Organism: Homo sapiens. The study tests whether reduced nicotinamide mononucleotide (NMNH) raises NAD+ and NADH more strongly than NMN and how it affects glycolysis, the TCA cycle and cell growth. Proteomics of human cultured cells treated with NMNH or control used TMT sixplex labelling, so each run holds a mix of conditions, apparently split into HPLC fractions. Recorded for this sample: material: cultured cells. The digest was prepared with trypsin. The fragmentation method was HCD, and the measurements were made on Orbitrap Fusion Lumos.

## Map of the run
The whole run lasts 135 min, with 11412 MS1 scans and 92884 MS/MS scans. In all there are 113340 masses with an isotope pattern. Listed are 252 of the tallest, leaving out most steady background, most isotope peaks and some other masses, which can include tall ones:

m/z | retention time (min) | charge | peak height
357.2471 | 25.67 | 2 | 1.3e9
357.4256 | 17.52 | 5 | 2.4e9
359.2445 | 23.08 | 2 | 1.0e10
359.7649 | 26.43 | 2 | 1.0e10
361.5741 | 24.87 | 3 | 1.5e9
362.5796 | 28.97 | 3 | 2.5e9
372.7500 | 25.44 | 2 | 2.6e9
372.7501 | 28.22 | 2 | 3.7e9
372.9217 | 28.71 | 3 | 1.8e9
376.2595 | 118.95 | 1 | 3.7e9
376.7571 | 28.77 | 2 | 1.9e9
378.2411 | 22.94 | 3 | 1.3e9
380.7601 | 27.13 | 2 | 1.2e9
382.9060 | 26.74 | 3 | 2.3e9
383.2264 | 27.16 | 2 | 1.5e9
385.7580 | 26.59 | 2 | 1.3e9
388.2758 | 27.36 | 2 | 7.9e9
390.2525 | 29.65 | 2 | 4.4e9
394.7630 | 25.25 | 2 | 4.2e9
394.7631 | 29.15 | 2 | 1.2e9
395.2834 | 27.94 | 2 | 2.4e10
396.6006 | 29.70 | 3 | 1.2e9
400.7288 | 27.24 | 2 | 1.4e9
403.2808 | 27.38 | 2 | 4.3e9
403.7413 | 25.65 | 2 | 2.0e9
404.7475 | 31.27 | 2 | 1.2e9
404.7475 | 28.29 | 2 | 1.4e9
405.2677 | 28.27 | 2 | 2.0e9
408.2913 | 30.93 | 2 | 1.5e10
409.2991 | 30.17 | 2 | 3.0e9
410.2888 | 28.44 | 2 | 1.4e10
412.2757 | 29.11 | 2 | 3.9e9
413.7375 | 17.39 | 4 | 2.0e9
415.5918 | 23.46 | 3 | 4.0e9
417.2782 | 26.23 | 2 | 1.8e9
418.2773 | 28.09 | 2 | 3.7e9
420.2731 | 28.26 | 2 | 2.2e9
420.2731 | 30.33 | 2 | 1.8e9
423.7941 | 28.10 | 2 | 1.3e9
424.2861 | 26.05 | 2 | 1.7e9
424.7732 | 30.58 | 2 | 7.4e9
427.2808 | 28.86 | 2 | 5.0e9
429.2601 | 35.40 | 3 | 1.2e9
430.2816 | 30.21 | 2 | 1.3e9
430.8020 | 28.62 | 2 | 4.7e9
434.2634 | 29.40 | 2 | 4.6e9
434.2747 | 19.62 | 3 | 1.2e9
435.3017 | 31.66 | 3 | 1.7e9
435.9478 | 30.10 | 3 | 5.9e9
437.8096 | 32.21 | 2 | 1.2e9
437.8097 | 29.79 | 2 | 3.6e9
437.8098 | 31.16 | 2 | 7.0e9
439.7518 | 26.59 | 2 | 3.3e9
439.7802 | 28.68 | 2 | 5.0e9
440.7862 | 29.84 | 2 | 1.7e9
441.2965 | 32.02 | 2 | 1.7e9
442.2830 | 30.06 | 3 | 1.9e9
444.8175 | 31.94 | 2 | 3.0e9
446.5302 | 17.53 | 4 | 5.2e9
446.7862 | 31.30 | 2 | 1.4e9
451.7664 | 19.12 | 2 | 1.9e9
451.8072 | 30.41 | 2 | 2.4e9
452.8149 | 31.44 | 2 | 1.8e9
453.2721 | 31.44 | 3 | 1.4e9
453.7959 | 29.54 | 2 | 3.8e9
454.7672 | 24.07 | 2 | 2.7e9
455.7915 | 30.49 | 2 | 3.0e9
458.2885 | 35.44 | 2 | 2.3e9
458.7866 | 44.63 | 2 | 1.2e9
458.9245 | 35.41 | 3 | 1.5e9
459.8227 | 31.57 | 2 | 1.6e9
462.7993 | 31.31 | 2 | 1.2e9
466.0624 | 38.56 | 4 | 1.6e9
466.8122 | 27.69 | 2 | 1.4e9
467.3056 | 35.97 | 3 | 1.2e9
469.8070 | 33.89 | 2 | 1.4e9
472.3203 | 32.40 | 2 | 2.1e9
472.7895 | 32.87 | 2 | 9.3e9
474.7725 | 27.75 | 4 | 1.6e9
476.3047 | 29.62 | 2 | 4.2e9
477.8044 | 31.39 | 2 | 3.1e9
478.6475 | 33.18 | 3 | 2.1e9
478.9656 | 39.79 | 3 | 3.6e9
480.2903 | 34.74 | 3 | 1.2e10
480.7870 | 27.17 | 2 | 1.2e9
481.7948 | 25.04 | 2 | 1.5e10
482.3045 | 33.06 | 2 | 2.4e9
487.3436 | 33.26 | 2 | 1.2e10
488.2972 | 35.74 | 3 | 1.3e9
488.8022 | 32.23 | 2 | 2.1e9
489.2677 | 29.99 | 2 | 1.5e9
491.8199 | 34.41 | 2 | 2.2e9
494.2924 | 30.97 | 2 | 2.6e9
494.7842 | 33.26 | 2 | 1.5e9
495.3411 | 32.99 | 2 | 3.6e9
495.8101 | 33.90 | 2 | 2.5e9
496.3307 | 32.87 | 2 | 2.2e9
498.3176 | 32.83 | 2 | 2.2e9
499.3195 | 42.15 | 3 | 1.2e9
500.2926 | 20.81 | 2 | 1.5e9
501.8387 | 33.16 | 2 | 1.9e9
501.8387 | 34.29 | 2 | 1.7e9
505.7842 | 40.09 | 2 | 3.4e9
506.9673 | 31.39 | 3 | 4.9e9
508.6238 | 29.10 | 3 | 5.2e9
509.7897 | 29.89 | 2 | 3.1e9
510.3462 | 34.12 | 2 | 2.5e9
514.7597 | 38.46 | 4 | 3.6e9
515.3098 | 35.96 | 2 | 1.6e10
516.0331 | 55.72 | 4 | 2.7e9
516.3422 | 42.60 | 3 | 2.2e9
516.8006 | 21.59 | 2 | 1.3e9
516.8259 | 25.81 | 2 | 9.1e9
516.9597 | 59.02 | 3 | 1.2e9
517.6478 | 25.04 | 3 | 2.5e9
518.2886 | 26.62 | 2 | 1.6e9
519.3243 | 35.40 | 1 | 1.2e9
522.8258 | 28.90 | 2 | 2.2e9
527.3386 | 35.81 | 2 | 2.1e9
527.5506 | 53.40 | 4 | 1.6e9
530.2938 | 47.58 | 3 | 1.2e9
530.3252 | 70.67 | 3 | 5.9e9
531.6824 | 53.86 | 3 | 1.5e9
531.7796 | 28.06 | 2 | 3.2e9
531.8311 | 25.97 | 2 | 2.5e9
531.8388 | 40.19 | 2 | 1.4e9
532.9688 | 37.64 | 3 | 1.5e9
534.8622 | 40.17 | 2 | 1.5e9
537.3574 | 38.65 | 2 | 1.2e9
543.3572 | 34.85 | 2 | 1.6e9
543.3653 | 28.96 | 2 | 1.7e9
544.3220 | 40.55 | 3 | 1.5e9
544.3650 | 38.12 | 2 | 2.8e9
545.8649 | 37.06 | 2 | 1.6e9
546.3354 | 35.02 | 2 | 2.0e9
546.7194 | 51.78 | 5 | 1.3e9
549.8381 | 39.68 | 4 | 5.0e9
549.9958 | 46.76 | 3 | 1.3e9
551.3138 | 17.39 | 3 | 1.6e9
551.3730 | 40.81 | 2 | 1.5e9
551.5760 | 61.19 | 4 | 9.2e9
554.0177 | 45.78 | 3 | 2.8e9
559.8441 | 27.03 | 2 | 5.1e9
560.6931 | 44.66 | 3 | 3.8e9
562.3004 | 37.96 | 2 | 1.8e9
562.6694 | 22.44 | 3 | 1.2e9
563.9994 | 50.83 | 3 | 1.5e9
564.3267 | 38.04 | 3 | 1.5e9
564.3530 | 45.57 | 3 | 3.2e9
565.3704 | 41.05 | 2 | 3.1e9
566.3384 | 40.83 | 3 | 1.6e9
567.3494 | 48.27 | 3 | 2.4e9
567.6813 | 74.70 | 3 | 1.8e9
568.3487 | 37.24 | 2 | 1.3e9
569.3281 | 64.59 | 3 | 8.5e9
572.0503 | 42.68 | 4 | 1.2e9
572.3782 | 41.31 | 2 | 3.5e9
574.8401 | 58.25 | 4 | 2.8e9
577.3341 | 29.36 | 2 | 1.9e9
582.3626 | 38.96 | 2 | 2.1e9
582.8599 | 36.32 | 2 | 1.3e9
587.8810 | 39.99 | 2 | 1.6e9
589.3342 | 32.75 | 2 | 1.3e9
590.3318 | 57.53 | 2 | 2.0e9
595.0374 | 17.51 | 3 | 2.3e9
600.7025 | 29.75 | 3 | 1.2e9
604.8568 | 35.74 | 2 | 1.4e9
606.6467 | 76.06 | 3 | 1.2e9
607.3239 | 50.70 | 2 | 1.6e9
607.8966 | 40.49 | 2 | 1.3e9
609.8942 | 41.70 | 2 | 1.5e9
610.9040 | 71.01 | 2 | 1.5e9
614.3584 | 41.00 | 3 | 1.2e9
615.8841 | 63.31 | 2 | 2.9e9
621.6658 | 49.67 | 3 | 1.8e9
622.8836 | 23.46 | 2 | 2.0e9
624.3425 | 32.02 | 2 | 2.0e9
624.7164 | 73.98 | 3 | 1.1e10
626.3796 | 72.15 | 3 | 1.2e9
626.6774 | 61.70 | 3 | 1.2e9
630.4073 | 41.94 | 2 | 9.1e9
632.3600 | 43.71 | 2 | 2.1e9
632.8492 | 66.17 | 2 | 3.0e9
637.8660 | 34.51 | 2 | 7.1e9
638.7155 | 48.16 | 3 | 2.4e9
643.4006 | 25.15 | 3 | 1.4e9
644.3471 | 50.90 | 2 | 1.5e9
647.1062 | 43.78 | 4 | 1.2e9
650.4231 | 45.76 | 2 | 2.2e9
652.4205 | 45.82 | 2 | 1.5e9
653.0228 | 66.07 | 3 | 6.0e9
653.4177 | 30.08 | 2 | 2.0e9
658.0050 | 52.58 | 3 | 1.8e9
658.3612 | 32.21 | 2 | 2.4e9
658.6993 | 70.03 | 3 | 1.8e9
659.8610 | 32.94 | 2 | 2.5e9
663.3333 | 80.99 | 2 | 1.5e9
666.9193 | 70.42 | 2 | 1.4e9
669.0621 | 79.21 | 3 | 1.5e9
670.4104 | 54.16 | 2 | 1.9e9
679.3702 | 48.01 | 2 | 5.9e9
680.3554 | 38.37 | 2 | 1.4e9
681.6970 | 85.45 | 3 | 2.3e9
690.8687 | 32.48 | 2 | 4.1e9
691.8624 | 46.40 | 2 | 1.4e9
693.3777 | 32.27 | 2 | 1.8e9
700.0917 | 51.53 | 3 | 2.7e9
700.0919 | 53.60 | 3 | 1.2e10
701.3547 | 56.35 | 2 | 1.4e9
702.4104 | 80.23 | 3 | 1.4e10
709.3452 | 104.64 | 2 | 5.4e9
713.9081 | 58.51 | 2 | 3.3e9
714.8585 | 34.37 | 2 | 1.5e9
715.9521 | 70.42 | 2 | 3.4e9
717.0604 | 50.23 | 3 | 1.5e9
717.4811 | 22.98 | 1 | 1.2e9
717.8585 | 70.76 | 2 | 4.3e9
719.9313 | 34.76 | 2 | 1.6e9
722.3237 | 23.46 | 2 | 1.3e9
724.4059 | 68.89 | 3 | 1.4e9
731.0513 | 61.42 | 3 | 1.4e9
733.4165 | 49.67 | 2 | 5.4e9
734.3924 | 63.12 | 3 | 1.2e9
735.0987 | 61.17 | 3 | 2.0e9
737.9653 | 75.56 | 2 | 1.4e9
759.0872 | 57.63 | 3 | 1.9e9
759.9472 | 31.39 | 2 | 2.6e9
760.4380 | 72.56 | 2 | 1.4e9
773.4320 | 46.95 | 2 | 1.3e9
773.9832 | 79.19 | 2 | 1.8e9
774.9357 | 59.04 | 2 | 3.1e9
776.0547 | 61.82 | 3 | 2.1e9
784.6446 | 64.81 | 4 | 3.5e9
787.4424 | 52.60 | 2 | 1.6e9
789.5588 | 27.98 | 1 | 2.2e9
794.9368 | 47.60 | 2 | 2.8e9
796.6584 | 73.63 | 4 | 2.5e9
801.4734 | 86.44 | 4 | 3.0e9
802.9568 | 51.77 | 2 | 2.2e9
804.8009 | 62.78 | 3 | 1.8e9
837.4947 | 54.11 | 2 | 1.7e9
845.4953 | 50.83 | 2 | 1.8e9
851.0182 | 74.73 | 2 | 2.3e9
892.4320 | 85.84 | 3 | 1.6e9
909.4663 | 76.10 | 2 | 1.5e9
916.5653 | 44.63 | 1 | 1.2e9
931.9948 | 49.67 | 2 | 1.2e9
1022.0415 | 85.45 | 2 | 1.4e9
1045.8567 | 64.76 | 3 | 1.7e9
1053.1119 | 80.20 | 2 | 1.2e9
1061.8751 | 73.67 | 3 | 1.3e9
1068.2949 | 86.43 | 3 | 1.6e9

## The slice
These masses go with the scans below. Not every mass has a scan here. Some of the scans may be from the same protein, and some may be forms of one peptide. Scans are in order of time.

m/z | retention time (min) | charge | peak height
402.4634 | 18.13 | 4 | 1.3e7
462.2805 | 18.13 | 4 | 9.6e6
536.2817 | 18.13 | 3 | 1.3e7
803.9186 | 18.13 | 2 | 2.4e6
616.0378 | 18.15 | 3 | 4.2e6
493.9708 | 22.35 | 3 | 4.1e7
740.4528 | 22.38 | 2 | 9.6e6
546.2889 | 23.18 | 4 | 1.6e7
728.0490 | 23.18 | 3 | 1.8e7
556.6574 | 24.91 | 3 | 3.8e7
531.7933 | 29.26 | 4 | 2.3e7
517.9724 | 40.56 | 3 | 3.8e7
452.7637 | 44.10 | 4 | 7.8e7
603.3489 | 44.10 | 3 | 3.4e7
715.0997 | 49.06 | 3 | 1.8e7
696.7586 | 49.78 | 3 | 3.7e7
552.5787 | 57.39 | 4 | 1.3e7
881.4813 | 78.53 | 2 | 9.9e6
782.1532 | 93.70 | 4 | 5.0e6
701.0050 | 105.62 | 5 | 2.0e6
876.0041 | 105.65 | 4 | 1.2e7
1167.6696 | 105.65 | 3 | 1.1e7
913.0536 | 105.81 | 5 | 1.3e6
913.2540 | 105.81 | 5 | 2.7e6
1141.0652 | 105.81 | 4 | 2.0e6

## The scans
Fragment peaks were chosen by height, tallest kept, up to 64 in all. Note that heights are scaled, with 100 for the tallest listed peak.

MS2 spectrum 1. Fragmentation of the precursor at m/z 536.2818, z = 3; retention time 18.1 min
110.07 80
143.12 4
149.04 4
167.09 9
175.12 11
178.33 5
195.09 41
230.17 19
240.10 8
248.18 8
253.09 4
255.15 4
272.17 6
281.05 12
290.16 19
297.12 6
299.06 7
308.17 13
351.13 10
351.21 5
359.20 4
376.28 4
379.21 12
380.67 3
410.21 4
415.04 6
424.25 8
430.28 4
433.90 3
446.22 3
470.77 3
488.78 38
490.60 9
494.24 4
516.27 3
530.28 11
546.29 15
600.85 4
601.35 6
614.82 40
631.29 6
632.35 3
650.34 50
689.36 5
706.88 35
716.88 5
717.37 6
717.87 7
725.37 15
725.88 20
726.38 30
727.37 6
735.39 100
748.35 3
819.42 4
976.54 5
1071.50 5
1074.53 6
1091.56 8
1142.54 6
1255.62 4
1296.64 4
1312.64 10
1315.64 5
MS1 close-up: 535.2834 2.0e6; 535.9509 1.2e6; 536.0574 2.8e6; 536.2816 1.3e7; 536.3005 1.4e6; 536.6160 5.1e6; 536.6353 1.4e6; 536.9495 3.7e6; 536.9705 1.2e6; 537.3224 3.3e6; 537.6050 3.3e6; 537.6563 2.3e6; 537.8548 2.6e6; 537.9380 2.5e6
Rank 1: HGLAHDEMK(+229.16)SPR - confident
Labelled peaks: 110.07 is H immonium, 167.09 is a2, 175.12 is y1, 195.09 is b2, 230.17 is whole tag, 253.09 is int(HD), 255.15 is y2-NH3, 272.17 is y2, 290.16 is b3-H2O, 308.17 is b3, 351.21 is a4, 359.20 is y3, 379.21 is b4, 380.67 is b7 2+, 424.25 is y5 2+, 433.90 is y9 3+, 488.78 is y6 2+, 490.60 is y11 3+, 516.27 is b5, 530.28 is precursor-H2O 3+, 546.29 is y7 2+, 614.82 is y8 2+, 631.29 is b6, 650.34 is y9 2+, 706.88 is y10 2+, 726.38 is y11-H2O 2+, 735.39 is y11 2+, 976.54 is y6

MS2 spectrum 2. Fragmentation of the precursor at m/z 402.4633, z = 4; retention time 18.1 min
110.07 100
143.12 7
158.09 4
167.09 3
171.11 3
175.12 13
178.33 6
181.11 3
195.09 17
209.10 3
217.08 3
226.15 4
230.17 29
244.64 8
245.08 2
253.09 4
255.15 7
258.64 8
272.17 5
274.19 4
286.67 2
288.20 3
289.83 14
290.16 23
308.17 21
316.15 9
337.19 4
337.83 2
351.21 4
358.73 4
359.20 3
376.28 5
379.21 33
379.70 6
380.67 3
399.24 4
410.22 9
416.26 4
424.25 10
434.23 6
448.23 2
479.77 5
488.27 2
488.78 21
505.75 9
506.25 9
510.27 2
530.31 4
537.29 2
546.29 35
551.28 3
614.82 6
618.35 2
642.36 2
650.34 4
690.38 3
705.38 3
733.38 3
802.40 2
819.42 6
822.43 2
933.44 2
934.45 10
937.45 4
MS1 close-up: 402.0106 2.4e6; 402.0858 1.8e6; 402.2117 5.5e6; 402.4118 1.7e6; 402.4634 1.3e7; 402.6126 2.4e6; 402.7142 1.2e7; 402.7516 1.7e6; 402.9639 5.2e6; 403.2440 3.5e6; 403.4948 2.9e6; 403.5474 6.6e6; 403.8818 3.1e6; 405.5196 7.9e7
Same neutral mass as scan 1, at another charge and at about the same time. The peaks in common include scan 1's y1, y2, y3, y5 2+, y6 2+, y7 2+, y8 2+ and y9 2+.
Rank 1: HGLAHDEMK(+229.16)SPR - confident
Labelled peaks: 110.07 is H immonium, 143.12 is int(GL-CO), 158.09 is y1-NH3, 167.09 is a2, 171.11 is int(GL), 175.12 is y1, 181.11 is int(AH-CO), 195.09 is b2, 209.10 is int(AH), 217.08 is int(DE-CO), 230.17 is whole tag, 245.08 is int(DE), 253.09 is int(HD), 255.15 is y2-NH3, 258.64 is b5 2+, 272.17 is y2, 290.16 is b3-H2O, 308.17 is b3, 316.15 is b6 2+, 358.73 is y4 2+, 359.20 is y3, 379.21 is b4, 380.67 is b7 2+, 410.22 is y8 3+, 424.25 is y5 2+, 479.77 is y6-H2O 2+, 488.78 is y6 2+, 537.29 is y7-H2O 2+, 546.29 is y7 2+, 614.82 is y8 2+, 618.35 is int(EMK(+229.16)), 650.34 is y9 2+, 705.38 is int(EMK(+229.16)S), 733.38 is int(DEMK(+229.16))

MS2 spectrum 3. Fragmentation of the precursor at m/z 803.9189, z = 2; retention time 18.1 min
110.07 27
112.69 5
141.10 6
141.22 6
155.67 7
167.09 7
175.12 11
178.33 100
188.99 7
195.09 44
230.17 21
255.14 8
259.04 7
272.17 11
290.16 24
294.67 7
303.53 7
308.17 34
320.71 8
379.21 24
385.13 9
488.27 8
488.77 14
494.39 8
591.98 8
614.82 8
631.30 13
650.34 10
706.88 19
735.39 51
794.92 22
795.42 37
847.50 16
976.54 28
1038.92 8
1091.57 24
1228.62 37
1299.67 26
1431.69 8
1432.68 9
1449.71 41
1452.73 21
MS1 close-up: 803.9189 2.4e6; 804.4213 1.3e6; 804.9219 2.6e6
The same neutral mass as scan 1, at another charge and at about the same time. Shared peaks include that scan's y1, y2, y6, y6 2+, y8 2+, y9 2+, y10 2+ and y11 2+.
Rank 1: HGLAHDEMK(+229.16)SPR - confident
Labelled peaks: 110.07 is H immonium, 167.09 is a2, 175.12 is y1, 195.09 is b2, 230.17 is whole tag, 255.14 is y2-NH3, 272.17 is y2, 290.16 is b3-H2O, 308.17 is b3, 379.21 is b4, 488.77 is y6 2+, 614.82 is y8 2+, 631.30 is b6, 650.34 is y9 2+, 706.88 is y10 2+, 735.39 is y11 2+, 794.92 is precursor-H2O 2+, 795.42 is precursor-H2O 2+ 13C, 847.50 is y5, 976.54 is y6, 1091.57 is y7, 1228.62 is y8, 1299.67 is y9, 1452.73 is y11-NH3

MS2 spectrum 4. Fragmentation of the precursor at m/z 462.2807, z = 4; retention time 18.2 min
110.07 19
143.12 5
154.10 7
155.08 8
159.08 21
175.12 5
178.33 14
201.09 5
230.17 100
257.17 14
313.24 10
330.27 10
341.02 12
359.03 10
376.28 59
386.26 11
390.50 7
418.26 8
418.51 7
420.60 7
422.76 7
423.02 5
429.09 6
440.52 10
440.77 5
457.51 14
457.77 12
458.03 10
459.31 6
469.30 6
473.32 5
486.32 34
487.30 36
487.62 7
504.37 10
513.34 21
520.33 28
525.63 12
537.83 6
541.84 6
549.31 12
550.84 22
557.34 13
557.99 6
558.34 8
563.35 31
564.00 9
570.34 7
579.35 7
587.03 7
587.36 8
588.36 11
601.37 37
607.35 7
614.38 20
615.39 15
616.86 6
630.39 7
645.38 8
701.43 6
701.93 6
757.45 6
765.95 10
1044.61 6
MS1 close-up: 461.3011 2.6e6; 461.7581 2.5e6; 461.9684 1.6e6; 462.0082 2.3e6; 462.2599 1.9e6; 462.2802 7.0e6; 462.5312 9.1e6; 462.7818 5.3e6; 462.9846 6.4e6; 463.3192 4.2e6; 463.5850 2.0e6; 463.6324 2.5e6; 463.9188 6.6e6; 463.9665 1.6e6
Rank 1: SAEK(+229.16)TEK(+229.16)THK(+229.16) - confident
Labelled peaks: 110.07 is H immonium, 159.08 is b2, 230.17 is whole tag, 257.17 is y2 2+, 376.28 is y1, 390.50 is y7 4+, 422.76 is y8 4+, 423.02 is y8 4+ 13C, 440.52 is y9 4+, 440.77 is y9 4+ 13C, 458.03 is precursor-NH3 4+, 486.32 is y4 2+, 513.34 is y2, 520.33 is y7 3+, 541.84 is y5-H2O 2+, 550.84 is y5 2+, 563.35 is y8 3+, 570.34 is int(EK(+229.16)T-H2O), 587.03 is y9 3+, 587.36 is y9 3+ 13C, 588.36 is int(EK(+229.16)T), 601.37 is y6 2+, 614.38 is y3, 616.86 is b7 2+, 645.38 is b4

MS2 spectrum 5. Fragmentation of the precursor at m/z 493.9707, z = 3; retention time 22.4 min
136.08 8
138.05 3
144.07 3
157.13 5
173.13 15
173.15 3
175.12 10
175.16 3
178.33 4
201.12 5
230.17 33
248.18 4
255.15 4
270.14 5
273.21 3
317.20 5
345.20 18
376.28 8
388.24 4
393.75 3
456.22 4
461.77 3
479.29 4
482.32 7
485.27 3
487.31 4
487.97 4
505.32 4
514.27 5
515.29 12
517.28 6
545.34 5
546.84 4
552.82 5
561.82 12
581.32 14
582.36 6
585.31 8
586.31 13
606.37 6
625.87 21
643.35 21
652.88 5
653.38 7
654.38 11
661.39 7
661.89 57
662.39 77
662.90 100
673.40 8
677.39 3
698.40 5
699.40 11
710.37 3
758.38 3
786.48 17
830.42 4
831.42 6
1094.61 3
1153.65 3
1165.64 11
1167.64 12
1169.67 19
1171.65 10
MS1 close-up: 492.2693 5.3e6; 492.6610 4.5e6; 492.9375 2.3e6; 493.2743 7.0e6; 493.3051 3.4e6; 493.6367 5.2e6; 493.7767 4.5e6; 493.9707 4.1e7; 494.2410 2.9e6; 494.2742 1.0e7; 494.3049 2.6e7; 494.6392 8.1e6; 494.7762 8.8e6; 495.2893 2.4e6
Rank 1: (+229.16)-SAEK(+229.16)TEK(+229.16) - probable
Labelled peaks: 230.17 is whole tag, 317.20 is b1, 376.28 is y1, 388.24 is b2, 479.29 is b5-H2O 2+, 482.32 is y4 2+, 487.31 is y2-H2O, 487.97 is precursor-H2O 3+, 505.32 is y2, 517.28 is b3, 546.84 is y5 2+, 552.82 is b6 2+, 582.36 is y6 2+, 606.37 is y3

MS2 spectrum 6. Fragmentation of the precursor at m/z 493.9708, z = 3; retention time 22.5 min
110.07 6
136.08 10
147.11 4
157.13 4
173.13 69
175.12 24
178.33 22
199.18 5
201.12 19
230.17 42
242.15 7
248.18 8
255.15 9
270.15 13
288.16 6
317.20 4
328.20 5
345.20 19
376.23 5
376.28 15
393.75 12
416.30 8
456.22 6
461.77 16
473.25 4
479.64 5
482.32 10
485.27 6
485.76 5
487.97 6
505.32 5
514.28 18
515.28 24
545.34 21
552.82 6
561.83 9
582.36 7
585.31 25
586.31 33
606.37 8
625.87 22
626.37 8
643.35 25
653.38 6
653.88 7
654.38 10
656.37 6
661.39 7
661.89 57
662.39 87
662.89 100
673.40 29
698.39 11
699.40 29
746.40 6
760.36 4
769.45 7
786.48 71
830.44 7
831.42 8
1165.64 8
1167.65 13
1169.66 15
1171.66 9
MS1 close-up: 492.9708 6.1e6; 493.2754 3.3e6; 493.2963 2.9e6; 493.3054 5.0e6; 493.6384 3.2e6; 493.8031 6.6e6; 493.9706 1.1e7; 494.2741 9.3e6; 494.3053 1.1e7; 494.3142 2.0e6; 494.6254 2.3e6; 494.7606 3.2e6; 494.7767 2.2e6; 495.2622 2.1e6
The same precursor as scan 5 and at about the same time. The peaks in common include scan 5's b1, b6 2+, y1, y2, y3, y4 2+ and y6 2+.
Rank 1: (+229.16)-SAEK(+229.16)TEK(+229.16) - probable
Labelled peaks: 230.17 is whole tag, 317.20 is b1, 376.28 is y1, 482.32 is y4 2+, 487.97 is precursor-H2O 3+, 505.32 is y2, 552.82 is b6 2+, 582.36 is y6 2+, 606.37 is y3

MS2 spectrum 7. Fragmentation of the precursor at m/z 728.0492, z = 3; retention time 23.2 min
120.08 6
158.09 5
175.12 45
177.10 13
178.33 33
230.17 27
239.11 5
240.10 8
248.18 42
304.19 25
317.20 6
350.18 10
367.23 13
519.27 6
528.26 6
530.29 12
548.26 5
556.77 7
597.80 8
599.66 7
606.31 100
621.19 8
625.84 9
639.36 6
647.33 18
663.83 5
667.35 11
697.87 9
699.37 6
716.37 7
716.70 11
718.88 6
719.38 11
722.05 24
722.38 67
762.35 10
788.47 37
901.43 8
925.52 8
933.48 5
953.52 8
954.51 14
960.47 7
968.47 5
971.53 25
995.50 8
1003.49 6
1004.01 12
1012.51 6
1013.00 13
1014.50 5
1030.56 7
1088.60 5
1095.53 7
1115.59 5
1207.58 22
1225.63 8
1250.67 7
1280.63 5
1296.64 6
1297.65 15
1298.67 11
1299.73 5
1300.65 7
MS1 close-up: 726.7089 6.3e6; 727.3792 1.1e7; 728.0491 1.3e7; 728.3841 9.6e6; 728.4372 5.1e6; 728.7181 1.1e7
Rank 1: QQELK(+229.16)DVGHRDQMAAAR - confident
Labelled peaks: 158.09 is y1-NH3, 175.12 is y1, 230.17 is whole tag, 239.11 is b2-H2O, 240.10 is b2-NH3, 317.20 is y3, 519.27 is y5, 528.26 is y9 2+, 548.26 is y10-NH3 2+, 556.77 is y10 2+, 597.80 is y11-NH3 2+, 599.66 is y14 3+, 606.31 is y11 2+, 647.33 is y6, 663.83 is y12 2+, 722.05 is precursor-H2O 3+, 722.38 is precursor-NH3 3+, 762.35 is y7, 901.43 is y8-NH3, 933.48 is b14 2+, 953.52 is b6-H2O, 954.51 is b6-NH3, 960.47 is b15-NH3 2+, 971.53 is b6, 995.50 is b16-H2O 2+, 1095.53 is y10-NH3

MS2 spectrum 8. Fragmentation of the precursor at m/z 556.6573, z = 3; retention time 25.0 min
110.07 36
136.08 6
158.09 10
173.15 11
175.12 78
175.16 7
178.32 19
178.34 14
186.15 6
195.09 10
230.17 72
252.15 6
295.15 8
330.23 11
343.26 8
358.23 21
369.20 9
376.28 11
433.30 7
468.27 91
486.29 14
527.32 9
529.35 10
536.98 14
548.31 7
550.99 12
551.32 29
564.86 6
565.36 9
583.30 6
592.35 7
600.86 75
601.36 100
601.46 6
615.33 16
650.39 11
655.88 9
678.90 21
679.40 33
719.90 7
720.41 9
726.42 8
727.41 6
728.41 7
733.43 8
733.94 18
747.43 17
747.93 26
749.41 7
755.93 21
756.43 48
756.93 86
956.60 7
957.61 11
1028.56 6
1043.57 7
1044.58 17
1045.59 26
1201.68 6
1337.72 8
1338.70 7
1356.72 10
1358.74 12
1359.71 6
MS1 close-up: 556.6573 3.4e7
Rank 1: (+229.16)-QQELK(+229.16)DVGHR - confident
Labelled peaks: 110.07 is H immonium, 158.09 is y1-NH3, 175.12 is y1, 230.17 is whole tag, 295.15 is y2-NH3, 330.23 is a1, 358.23 is b1, 369.20 is y3, 468.27 is y4, 486.29 is b2, 527.32 is y7 2+, 550.99 is precursor-NH3 3+, 583.30 is y5, 600.86 is b6 2+, 601.36 is b6 2+ 13C, 615.33 is b3, 650.39 is b7 2+, 655.88 is y9 2+, 678.90 is b8 2+, 679.40 is b8 2+ 13C, 728.41 is b4, 747.43 is b9 2+, 747.93 is b9 2+ 13C

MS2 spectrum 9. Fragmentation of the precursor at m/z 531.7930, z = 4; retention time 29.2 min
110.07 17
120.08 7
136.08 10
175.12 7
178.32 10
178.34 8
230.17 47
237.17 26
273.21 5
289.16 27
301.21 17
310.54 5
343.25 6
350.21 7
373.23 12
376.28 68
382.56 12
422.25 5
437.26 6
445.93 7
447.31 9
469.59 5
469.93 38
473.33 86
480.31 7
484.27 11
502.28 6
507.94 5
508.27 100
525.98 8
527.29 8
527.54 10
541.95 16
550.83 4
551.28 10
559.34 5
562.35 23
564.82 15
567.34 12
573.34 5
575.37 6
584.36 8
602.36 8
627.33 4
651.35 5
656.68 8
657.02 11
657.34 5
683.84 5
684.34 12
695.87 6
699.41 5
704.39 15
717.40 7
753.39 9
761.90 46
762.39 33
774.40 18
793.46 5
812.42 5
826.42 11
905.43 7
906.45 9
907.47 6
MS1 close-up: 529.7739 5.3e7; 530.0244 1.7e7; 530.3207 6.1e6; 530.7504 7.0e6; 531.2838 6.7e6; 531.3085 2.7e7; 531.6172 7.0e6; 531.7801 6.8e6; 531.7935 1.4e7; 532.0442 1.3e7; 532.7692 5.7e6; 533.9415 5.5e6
Rank 1: (+229.16)-GRK(+229.16)ESEFDDEPK(+229.16) - probable
Labelled peaks: 120.08 is F immonium, 230.17 is whole tag, 237.17 is y2 2+, 310.54 is b4 3+, 376.28 is y1, 382.56 is b6 3+, 469.93 is b8 3+, 473.33 is y2, 508.27 is b9 3+, 527.29 is precursor-H2O 4+, 527.54 is precursor-NH3 4+, 551.28 is b10 3+, 564.82 is b6-NH3 2+, 573.34 is b6 2+, 584.36 is y3-H2O, 695.87 is b8-NH3 2+, 704.39 is b8 2+, 717.40 is y4, 753.39 is b9-NH3 2+, 761.90 is b9 2+, 826.42 is b10 2+

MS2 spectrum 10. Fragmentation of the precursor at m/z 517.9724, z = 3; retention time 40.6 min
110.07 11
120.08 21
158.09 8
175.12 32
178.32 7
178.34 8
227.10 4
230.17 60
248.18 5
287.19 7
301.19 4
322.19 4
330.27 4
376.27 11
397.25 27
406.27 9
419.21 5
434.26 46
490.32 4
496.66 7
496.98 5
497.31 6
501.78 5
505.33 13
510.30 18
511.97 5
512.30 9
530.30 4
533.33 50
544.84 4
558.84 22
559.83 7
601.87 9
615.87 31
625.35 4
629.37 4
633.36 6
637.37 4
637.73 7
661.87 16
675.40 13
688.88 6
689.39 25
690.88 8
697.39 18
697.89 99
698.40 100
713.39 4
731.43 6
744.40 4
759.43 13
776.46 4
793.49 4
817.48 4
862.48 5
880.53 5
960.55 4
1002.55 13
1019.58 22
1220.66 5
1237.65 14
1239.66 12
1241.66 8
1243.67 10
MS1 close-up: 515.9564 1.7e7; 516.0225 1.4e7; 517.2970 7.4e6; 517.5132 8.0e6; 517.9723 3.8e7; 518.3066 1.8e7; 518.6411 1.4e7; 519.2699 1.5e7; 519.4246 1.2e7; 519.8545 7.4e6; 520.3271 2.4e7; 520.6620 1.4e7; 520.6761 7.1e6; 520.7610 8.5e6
Rank 1: (+229.16)-GFVPEK(+229.16)NFR - confident
Labelled peaks: 120.08 is F immonium, 158.09 is y1-NH3, 175.12 is y1, 227.10 is int(PE), 230.17 is whole tag, 287.19 is b1, 322.19 is y2, 397.25 is y4 2+, 406.27 is a2, 419.21 is y3-NH3, 434.26 is b2, 501.78 is y6-NH3 2+, 505.33 is a3, 510.30 is y6 2+, 511.97 is precursor-H2O 3+, 512.30 is precursor-NH3 3+, 533.33 is b3, 558.84 is b6 2+, 559.83 is y7 2+, 615.87 is b7 2+, 633.36 is y8 2+, 731.43 is a5, 759.43 is b5, 776.46 is y4-NH3, 793.49 is y4, 1002.55 is y6-NH3, 1019.58 is y6

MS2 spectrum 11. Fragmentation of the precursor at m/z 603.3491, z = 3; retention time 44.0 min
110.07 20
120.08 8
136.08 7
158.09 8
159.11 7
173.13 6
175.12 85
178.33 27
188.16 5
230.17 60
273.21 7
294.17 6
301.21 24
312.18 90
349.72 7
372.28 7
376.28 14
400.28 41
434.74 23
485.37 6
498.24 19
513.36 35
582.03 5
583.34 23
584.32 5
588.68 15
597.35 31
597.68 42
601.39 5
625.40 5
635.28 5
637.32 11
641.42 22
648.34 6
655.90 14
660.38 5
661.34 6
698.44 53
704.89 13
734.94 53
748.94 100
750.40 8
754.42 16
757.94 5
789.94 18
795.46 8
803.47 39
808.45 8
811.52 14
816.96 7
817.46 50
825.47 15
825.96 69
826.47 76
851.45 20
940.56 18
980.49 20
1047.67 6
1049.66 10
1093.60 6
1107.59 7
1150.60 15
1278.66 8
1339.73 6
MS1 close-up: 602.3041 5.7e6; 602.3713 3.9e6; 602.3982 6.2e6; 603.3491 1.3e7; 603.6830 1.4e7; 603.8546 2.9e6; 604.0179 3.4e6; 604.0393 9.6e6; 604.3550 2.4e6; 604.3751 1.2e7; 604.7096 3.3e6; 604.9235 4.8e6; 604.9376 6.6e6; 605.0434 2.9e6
Rank 1: (+229.16)-AVIQGLETLRGEHR - confident
Labelled peaks: 110.07 is H immonium, 158.09 is y1-NH3, 175.12 is y1, 230.17 is whole tag, 273.21 is a1, 294.17 is y2-H2O, 301.21 is b1, 312.18 is y2, 372.28 is a2, 400.28 is b2, 434.74 is y7 2+, 485.37 is a3, 498.24 is y4, 513.36 is b3, 584.32 is y10 2+, 597.35 is precursor-H2O 3+, 597.68 is precursor-NH3 3+, 637.32 is y5-NH3, 641.42 is b4, 648.34 is y11 2+, 655.90 is b10 2+, 698.44 is b5, 704.89 is y12 2+, 748.94 is b12 2+, 750.40 is y6-NH3, 754.42 is y13 2+, 808.45 is b13-H2O 2+, 811.52 is b6, 817.46 is b13 2+, 851.45 is y7-NH3, 940.56 is b7, 980.49 is y8-NH3, 1150.60 is y10-NH3, 1278.66 is y11-NH3

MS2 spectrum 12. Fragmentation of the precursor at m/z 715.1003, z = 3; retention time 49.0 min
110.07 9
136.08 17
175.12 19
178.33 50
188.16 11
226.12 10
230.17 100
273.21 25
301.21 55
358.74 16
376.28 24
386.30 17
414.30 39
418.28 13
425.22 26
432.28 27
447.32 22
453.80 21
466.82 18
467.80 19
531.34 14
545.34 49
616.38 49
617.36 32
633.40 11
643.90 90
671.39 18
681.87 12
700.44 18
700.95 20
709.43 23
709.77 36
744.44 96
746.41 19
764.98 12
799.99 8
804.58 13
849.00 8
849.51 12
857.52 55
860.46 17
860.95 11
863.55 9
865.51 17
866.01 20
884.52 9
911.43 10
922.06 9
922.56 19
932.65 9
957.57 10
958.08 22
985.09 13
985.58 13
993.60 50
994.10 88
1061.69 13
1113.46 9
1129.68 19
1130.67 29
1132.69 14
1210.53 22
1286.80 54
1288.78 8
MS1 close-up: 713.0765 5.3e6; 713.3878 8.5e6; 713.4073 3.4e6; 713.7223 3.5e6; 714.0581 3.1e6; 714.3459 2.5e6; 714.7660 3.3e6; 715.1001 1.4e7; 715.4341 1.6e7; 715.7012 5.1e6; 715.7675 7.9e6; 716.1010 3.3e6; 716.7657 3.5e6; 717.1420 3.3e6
Rank 1: (+229.16)-AIMAQLPQEQK(+229.16)AK(+229.16) - confident
Labelled peaks: 226.12 is int(PQ), 230.17 is whole tag, 273.21 is a1, 301.21 is b1, 376.28 is y1, 386.30 is a2, 414.30 is b2, 447.32 is y2, 466.82 is y4 2+, 531.34 is y5 2+, 545.34 is b3, 616.38 is b4, 643.90 is y7 2+, 700.44 is y8 2+, 700.95 is y8 2+ 13C, 709.43 is precursor-NH3 3+, 709.77 is precursor-NH3 3+ 13C, 744.44 is b5, 799.99 is y10 2+, 804.58 is y3, 849.00 is b11 2+, 849.51 is b11 2+ 13C, 857.52 is b6, 865.51 is y11 2+, 866.01 is y11 2+ 13C, 884.52 is b12 2+, 922.06 is y12 2+, 922.56 is y12 2+ 13C, 932.65 is y4, 1061.69 is y5, 1286.80 is y7

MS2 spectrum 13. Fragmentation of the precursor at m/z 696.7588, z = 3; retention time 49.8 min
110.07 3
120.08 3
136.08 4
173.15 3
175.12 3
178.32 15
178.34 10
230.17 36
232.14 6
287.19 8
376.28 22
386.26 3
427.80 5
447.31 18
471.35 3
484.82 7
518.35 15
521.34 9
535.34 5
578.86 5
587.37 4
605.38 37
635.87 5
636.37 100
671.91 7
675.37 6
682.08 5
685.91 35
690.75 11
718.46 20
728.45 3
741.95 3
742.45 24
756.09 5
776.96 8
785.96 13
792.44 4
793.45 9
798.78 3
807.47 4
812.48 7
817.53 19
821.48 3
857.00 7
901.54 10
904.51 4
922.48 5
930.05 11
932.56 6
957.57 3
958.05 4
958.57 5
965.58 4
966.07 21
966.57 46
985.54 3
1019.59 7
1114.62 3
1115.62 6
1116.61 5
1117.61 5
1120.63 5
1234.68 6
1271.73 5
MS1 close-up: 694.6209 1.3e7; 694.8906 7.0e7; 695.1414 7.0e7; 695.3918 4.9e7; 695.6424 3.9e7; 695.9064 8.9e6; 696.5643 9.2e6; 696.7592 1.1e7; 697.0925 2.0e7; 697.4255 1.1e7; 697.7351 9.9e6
Rank 1: (+229.16)-GPLK(+229.16)NTSDVISAAK(+229.16) - confident
Labelled peaks: 230.17 is whole tag, 287.19 is b1, 376.28 is y1, 427.80 is b4 2+, 447.31 is y2, 471.35 is int(LK(+229.16)), 484.82 is b5 2+, 518.35 is y3, 535.34 is b6 2+, 578.86 is b7 2+, 587.37 is y4-H2O, 605.38 is y4, 636.37 is b8 2+, 685.91 is b9 2+, 690.75 is precursor-H2O 3+, 718.46 is y5, 742.45 is b10 2+, 776.96 is b11-H2O 2+, 785.96 is b11 2+, 812.48 is b12-H2O 2+, 817.53 is y6, 821.48 is b12 2+, 857.00 is b13 2+, 901.54 is y13 2+, 932.56 is y7, 1019.59 is y8, 1234.68 is y10, 1271.73 is b8

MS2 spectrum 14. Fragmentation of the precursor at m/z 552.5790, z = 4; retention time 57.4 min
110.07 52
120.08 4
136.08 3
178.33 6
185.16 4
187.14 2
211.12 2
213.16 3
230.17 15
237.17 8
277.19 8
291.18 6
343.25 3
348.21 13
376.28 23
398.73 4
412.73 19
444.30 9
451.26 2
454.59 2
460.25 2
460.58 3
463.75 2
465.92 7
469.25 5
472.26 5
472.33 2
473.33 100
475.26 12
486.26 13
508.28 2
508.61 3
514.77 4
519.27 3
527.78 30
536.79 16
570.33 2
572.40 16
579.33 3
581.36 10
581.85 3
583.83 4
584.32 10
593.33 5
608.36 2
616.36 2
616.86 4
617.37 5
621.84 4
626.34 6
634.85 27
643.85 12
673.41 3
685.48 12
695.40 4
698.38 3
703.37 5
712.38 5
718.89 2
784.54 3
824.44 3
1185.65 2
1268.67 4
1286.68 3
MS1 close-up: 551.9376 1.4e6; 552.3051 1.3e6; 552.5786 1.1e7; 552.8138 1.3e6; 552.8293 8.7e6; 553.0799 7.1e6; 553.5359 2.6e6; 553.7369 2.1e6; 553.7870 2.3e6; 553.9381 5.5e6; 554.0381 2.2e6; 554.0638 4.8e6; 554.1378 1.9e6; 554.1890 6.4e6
Rank 1: (+229.16)-LTHNEFTITHVIVPK(+229.16) - confident
Labelled peaks: 110.07 is H immonium, 120.08 is F immonium, 185.16 is int(VI-CO), 213.16 is int(VI), 230.17 is whole tag, 237.17 is y2 2+, 291.18 is b3 2+, 343.25 is b1, 348.21 is b4 2+, 376.28 is y1, 412.73 is b5 2+, 444.30 is b2, 473.33 is y2, 475.26 is b10 3+, 486.26 is b6 2+, 508.28 is b11 3+, 508.61 is b11 3+ 13C, 527.78 is b7-H2O 2+, 536.79 is b7 2+, 572.40 is y3, 581.36 is b3, 584.32 is b8-H2O 2+, 593.33 is b8 2+, 634.85 is b9-H2O 2+, 643.85 is b9 2+, 685.48 is y4, 695.40 is b4, 703.37 is b10-H2O 2+, 712.38 is b10 2+, 784.54 is y5, 824.44 is b5, 1185.65 is b8, 1268.67 is b9-H2O

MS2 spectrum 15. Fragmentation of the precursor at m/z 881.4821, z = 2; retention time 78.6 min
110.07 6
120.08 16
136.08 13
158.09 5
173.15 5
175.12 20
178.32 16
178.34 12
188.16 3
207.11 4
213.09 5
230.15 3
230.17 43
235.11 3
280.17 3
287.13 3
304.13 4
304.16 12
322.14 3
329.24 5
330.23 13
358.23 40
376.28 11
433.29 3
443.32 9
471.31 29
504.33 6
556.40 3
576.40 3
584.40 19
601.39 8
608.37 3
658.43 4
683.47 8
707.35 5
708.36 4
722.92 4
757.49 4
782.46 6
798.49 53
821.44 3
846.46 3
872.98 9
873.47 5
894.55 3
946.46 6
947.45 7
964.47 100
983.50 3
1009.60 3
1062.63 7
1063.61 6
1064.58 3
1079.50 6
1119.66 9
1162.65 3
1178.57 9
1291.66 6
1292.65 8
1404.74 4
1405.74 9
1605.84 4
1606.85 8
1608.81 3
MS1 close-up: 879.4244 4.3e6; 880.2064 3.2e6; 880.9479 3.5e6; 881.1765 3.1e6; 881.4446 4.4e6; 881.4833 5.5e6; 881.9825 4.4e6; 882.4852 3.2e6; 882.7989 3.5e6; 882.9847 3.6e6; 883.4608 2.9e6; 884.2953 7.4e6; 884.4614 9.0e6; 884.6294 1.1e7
Rank 1: (+229.16)-QIIVDPLSFSEER - confident
Labelled peaks: 120.08 is F immonium, 158.09 is y1-NH3, 175.12 is y1, 207.11 is int(SF-CO), 213.09 is int(DP), 230.17 is whole tag, 235.11 is int(SF), 287.13 is y2-NH3, 304.13 is int(SFS-H2O), 304.16 is y2, 322.14 is int(SFS), 330.23 is a1, 358.23 is b1, 443.32 is a2, 471.31 is b2, 556.40 is a3, 584.40 is b3, 683.47 is b4, 798.49 is b5, 872.98 is precursor-NH3 2+, 946.46 is y8-H2O, 947.45 is y8-NH3, 964.47 is y8, 1079.50 is y9, 1178.57 is y10, 1291.66 is y11, 1292.65 is y11 13C, 1404.74 is y12

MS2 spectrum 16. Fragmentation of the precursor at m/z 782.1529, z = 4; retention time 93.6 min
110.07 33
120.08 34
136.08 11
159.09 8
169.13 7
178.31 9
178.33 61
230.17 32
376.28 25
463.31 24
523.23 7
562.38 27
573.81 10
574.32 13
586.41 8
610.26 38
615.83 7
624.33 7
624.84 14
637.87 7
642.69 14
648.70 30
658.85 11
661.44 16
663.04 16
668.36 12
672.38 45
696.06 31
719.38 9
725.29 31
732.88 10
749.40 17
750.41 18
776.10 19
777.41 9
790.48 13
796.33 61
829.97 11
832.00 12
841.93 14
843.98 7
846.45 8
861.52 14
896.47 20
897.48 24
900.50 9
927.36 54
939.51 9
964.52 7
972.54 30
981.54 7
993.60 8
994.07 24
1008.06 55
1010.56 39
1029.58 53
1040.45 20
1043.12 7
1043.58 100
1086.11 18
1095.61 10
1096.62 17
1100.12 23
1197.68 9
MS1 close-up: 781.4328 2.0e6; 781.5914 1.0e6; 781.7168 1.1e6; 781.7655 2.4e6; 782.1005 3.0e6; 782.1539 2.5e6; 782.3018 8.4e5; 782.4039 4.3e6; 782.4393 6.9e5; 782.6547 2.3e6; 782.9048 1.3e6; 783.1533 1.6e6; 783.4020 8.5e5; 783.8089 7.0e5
Rank 1: (+229.16)-FRPSLEERLESIISGAALMADSSC(+57.02)TR - probable
Labelled peaks: 120.08 is F immonium, 230.17 is whole tag, 523.23 is y4, 610.26 is y5, 648.70 is b15 3+, 672.38 is b16 3+, 696.06 is b17 3+, 725.29 is y6, 796.33 is y7, 843.98 is b12 2+, 897.48 is b23 3+, 927.36 is y8, 972.54 is b15 2+, 1008.06 is b16 2+, 1040.45 is y9, 1043.58 is b17 2+, 1100.12 is b18 2+

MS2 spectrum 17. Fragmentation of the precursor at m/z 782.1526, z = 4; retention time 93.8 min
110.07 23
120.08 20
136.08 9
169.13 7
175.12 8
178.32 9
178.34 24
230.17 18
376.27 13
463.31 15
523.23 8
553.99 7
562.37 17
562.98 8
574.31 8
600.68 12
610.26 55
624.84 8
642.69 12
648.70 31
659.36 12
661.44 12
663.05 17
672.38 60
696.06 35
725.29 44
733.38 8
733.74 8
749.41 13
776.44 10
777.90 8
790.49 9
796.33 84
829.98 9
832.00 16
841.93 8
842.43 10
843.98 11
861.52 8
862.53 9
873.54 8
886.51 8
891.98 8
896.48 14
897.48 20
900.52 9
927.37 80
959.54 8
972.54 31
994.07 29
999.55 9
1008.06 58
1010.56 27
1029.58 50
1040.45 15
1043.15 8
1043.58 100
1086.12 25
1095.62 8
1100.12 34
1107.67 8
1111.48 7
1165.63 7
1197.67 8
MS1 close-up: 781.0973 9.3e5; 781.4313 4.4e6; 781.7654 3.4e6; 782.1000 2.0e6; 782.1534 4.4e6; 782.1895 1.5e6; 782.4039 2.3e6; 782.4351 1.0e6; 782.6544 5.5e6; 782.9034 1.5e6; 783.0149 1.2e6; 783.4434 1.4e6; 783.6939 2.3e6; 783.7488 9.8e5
Same precursor as scan 16 and at about the same time. The peaks in common include that scan's b18 2+, b23 3+, y4, y5, y6, y7, y8 and y9.
Rank 1: (+229.16)-FRPSLEERLESIISGAALMADSSC(+57.02)TR - confident
Labelled peaks: 120.08 is F immonium, 175.12 is y1, 230.17 is whole tag, 523.23 is y4, 562.98 is b12 3+, 600.68 is b13 3+, 610.26 is y5, 648.70 is b15 3+, 672.38 is b16 3+, 696.06 is b17 3+, 725.29 is y6, 733.74 is b18 3+, 777.90 is precursor-NH3 4+, 796.33 is y7, 843.98 is b12 2+, 897.48 is b23 3+, 900.52 is b13 2+, 927.37 is y8, 959.54 is b6, 972.54 is b15 2+, 999.55 is b16-NH3 2+, 1008.06 is b16 2+, 1040.45 is y9, 1043.58 is b17 2+, 1100.12 is b18 2+, 1111.48 is y10, 1165.63 is b19 2+

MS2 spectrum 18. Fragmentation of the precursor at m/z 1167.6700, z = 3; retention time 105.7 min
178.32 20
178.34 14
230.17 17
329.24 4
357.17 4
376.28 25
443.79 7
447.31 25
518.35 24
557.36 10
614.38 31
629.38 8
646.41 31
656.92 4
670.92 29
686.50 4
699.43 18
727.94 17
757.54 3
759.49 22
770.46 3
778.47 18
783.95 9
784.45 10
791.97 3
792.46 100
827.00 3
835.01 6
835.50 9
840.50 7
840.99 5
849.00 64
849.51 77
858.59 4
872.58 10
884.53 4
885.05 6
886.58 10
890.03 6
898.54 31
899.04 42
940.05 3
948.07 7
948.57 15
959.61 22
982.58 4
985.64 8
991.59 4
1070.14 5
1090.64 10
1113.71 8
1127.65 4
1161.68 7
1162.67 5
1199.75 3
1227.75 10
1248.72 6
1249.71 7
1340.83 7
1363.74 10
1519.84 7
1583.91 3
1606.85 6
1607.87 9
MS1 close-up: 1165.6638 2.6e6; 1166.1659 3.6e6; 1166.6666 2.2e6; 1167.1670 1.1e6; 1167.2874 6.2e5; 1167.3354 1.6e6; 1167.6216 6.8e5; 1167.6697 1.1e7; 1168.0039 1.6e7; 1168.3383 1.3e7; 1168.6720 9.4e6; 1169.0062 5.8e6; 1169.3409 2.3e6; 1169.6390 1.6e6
Rank 1: (+229.16)-VK(+229.16)AEVQNLGGELVVSGVDSAMSLIQAAK(+229.16) - confident
Labelled peaks: 230.17 is whole tag, 329.24 is b1, 357.17 is int(EVQ), 376.28 is y1, 443.79 is b4 2+, 447.31 is y2, 518.35 is y3, 557.36 is b6 2+, 614.38 is b7 2+, 629.38 is y4-NH3, 646.41 is y4, 670.92 is b8 2+, 686.50 is b2, 699.43 is b9 2+, 727.94 is b10 2+, 757.54 is b3, 759.49 is y5, 783.95 is b11-NH3 2+, 784.45 is b11-NH3 2+ 13C, 792.46 is b11 2+, 849.00 is b12 2+, 849.51 is b12 2+ 13C, 858.59 is a4, 872.58 is y6, 886.58 is b4, 890.03 is b13-NH3 2+, 898.54 is b13 2+, 899.04 is b13 2+ 13C, 948.07 is b14 2+, 948.57 is b14 2+ 13C, 959.61 is y7, 982.58 is b15-H2O 2+, 985.64 is b5, 991.59 is b15 2+, 1090.64 is y8, 1113.71 is b6, 1161.68 is y9, 1199.75 is a7, 1227.75 is b7, 1248.72 is y10, 1249.71 is y10 13C, 1340.83 is b8, 1363.74 is y11, 1519.84 is y13, 1583.91 is b11

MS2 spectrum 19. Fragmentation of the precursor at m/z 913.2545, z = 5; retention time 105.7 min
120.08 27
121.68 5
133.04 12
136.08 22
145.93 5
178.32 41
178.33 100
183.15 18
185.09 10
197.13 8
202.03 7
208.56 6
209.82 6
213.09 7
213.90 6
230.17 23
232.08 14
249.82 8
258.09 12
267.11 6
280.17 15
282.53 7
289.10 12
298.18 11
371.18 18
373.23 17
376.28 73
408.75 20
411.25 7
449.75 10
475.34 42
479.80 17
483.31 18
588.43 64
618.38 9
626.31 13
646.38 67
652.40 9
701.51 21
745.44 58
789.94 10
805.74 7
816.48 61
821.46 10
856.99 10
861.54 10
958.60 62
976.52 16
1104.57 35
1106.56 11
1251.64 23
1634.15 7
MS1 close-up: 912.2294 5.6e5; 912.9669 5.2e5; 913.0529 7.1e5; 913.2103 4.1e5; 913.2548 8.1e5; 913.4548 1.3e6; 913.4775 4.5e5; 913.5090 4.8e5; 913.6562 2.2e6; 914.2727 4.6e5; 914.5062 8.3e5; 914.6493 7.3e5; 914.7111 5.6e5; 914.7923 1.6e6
Rank 1: (+229.16)-GPVYVAC(+57.02)QFPISLLQAC(+57.02)SGMNDPDFGYSQGNPC(+57.02)ILVK(+229.16) at M+1 - probable
Labelled peaks: 120.08 is F immonium, 133.04 is C(cam) immonium, 136.08 is Y immonium, 185.09 is int(DP-CO), 197.13 is int(PV), 213.09 is int(DP), 230.17 is whole tag, 232.08 is int(AC(+57.02)), 258.09 is int(PC(+57.02)), 280.17 is int(PIS-H2O), 289.10 is int(C(+57.02)Q), 298.18 is int(PIS), 371.18 is int(PC(+57.02)I), 376.28 is y1, 475.34 is y2, 479.80 is y6 2+, 483.31 is b3, 588.43 is y3, 618.38 is a4, 646.38 is b4, 652.40 is int(PISLLQ), 701.51 is y4, 745.44 is b5, 816.48 is b6, 861.54 is y5, 958.60 is y6, 976.52 is b7, 1104.57 is b8, 1251.64 is b9

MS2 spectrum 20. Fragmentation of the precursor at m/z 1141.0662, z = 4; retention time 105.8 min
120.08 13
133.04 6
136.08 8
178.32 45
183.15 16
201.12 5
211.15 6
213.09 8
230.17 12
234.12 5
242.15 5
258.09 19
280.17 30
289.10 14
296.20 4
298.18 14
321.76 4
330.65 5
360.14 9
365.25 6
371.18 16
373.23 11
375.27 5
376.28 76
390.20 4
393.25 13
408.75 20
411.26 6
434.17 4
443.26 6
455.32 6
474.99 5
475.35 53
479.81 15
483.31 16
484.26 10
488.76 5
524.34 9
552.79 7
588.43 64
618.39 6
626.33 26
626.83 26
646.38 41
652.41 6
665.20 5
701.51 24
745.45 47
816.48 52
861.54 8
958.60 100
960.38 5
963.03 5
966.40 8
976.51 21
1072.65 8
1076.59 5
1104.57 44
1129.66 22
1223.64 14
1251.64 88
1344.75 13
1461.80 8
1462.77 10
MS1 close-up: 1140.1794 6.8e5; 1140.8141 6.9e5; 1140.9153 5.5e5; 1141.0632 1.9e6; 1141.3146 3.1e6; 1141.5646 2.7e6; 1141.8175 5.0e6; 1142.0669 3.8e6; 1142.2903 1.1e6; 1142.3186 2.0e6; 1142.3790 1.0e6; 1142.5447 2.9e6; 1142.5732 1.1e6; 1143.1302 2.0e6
Rank 1: (+229.16)-GPVYVAC(+57.02)QFPISLLQAC(+57.02)SGMNDPDFGYSQGNPC(+57.02)ILVK(+229.16) - probable
Labelled peaks: 120.08 is F immonium, 133.04 is C(cam) immonium, 136.08 is Y immonium, 183.15 is int(PI-CO), 201.12 is int(IS), 211.15 is int(PI), 213.09 is int(DP), 230.17 is whole tag, 242.15 is int(LQ), 258.09 is int(PC(+57.02)), 280.17 is int(PIS-H2O), 289.10 is int(C(+57.02)Q), 298.18 is int(PIS), 371.18 is int(PC(+57.02)I), 376.28 is y1, 411.26 is int(PISL), 455.32 is a3, 475.35 is y2, 479.81 is y6 2+, 483.31 is b3, 484.26 is int(PC(+57.02)IL), 524.34 is int(PISLL), 588.43 is y3, 618.39 is a4, 646.38 is b4, 652.41 is int(PISLLQ), 701.51 is y4, 745.45 is b5, 816.48 is b6, 861.54 is y5, 958.60 is y6, 976.51 is b7, 1072.65 is y7, 1104.57 is b8, 1129.66 is y8, 1223.64 is a9, 1251.64 is b9, 1344.75 is y10, 1461.80 is b11

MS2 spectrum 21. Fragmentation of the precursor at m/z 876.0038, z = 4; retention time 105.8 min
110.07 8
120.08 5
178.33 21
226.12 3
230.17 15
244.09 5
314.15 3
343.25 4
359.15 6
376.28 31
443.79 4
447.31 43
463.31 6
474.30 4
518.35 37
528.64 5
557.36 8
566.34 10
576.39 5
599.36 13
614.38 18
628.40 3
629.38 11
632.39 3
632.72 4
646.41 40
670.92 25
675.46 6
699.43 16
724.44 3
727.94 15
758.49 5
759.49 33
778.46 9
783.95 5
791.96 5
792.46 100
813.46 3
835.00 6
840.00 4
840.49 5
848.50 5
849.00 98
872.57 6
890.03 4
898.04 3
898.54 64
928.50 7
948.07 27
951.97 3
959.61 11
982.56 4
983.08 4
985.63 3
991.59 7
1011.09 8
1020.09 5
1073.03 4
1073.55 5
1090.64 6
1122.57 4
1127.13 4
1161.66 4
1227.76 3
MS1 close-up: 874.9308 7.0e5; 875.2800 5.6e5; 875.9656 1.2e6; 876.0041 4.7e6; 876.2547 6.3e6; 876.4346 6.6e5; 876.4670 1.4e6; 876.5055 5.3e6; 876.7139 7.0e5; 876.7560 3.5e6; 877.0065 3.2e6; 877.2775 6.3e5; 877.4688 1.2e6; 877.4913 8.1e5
The same neutral mass as scan 18, at another charge and at about the same time. Shared peaks include scan 18's b15 2+, y1, y2, y3, y4, y5, y6 and y7.
Rank 1: (+229.16)-VK(+229.16)AEVQNLGGELVVSGVDSAMSLIQAAK(+229.16) - confident
Labelled peaks: 230.17 is whole tag, 244.09 is int(GGE), 359.15 is int(SGVD), 376.28 is y1, 443.79 is b4 2+, 447.31 is y2, 518.35 is y3, 557.36 is b6 2+, 614.38 is b7 2+, 628.40 is y4-H2O, 629.38 is y4-NH3, 646.41 is y4, 670.92 is b8 2+, 699.43 is b9 2+, 727.94 is b10 2+, 759.49 is y5, 783.95 is b11-NH3 2+, 792.46 is b11 2+, 840.00 is b12-H2O 2+, 840.49 is b12-NH3 2+, 849.00 is b12 2+, 872.57 is y6, 890.03 is b13-NH3 2+, 898.54 is b13 2+, 948.07 is b14 2+, 959.61 is y7, 983.08 is b15-NH3 2+, 991.59 is b15 2+, 1011.09 is b16-H2O 2+, 1020.09 is b16 2+, 1161.66 is b19-H2O 2+

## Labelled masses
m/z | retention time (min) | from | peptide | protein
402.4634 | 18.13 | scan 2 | HGLAHDEMK(+229.16)SPR | THRAP3
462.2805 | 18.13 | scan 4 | SAEK(+229.16)TEK(+229.16)THK(+229.16) | THRAP3
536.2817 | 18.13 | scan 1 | HGLAHDEMK(+229.16)SPR | THRAP3
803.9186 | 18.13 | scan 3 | HGLAHDEMK(+229.16)SPR | THRAP3
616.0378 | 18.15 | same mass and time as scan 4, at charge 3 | SAEK(+229.16)TEK(+229.16)THK(+229.16) | THRAP3
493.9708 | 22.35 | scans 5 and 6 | (+229.16)-SAEK(+229.16)TEK(+229.16) | THRAP3
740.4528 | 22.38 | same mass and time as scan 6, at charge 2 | (+229.16)-SAEK(+229.16)TEK(+229.16) | THRAP3
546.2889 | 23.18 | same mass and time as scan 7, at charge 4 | QQELK(+229.16)DVGHRDQMAAAR | CTNNA1
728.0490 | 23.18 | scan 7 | QQELK(+229.16)DVGHRDQMAAAR | CTNNA1
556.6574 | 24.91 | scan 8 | (+229.16)-QQELK(+229.16)DVGHR | CTNNA1
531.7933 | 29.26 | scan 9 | (+229.16)-GRK(+229.16)ESEFDDEPK(+229.16) | THRAP3
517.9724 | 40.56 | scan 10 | (+229.16)-GFVPEK(+229.16)NFR | THRAP3
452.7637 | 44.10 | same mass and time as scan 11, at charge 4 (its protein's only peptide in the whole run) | (+229.16)-AVIQGLETLRGEHR | KLC2 (rests on one peptide)
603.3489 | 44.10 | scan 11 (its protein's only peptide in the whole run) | (+229.16)-AVIQGLETLRGEHR | KLC2 (rests on one peptide)
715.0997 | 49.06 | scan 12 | (+229.16)-AIMAQLPQEQK(+229.16)AK(+229.16) | CTNNA1
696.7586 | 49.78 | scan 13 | (+229.16)-GPLK(+229.16)NTSDVISAAK(+229.16) | CTNNA1
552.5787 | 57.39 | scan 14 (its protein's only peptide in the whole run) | (+229.16)-LTHNEFTITHVIVPK(+229.16) | STAMBPL1 (rests on one peptide)
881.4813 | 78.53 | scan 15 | (+229.16)-QIIVDPLSFSEER | CTNNA1
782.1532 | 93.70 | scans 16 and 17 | (+229.16)-FRPSLEERLESIISGAALMADSSC(+57.02)TR | CTNNA1 (or a close relative)
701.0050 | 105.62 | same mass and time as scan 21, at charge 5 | (+229.16)-VK(+229.16)AEVQNLGGELVVSGVDSAMSLIQAAK(+229.16) | CTNNA1
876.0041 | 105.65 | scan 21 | (+229.16)-VK(+229.16)AEVQNLGGELVVSGVDSAMSLIQAAK(+229.16) | CTNNA1
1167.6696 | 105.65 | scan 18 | (+229.16)-VK(+229.16)AEVQNLGGELVVSGVDSAMSLIQAAK(+229.16) | CTNNA1
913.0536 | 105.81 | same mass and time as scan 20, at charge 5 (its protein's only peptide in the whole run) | (+229.16)-GPVYVAC(+57.02)QFPISLLQAC(+57.02)SGMNDPDFGYSQGNPC(+57.02)ILVK(+229.16) | ATP1B3 (rests on one peptide)
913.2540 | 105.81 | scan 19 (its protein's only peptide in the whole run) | (+229.16)-GPVYVAC(+57.02)QFPISLLQAC(+57.02)SGMNDPDFGYSQGNPC(+57.02)ILVK(+229.16) at M+1 | ATP1B3 (rests on one peptide)
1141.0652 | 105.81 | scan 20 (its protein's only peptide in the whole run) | (+229.16)-GPVYVAC(+57.02)QFPISLLQAC(+57.02)SGMNDPDFGYSQGNPC(+57.02)ILVK(+229.16) | ATP1B3 (rests on one peptide)

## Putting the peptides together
- Scans 1, 2, 3, 4, 5, 6, 9 and 10: 5 peptides of Thyroid hormone receptor-associated protein 3 (THRAP3, Q9Y2W1). These scans cover residues 440-451, 514-522, 689-700 and 753-762 of its 955 residues.
- Scans 7, 8, 12, 13, 15, 16, 17, 18 and 21: 7 peptides of Catenin alpha-1 (CTNNA1, P35221). These scans cover residues 195-211, 288-326, 671-683, 734-747 and 796-823 of its 906 residues. 1 of the peptides could also come from a close relative.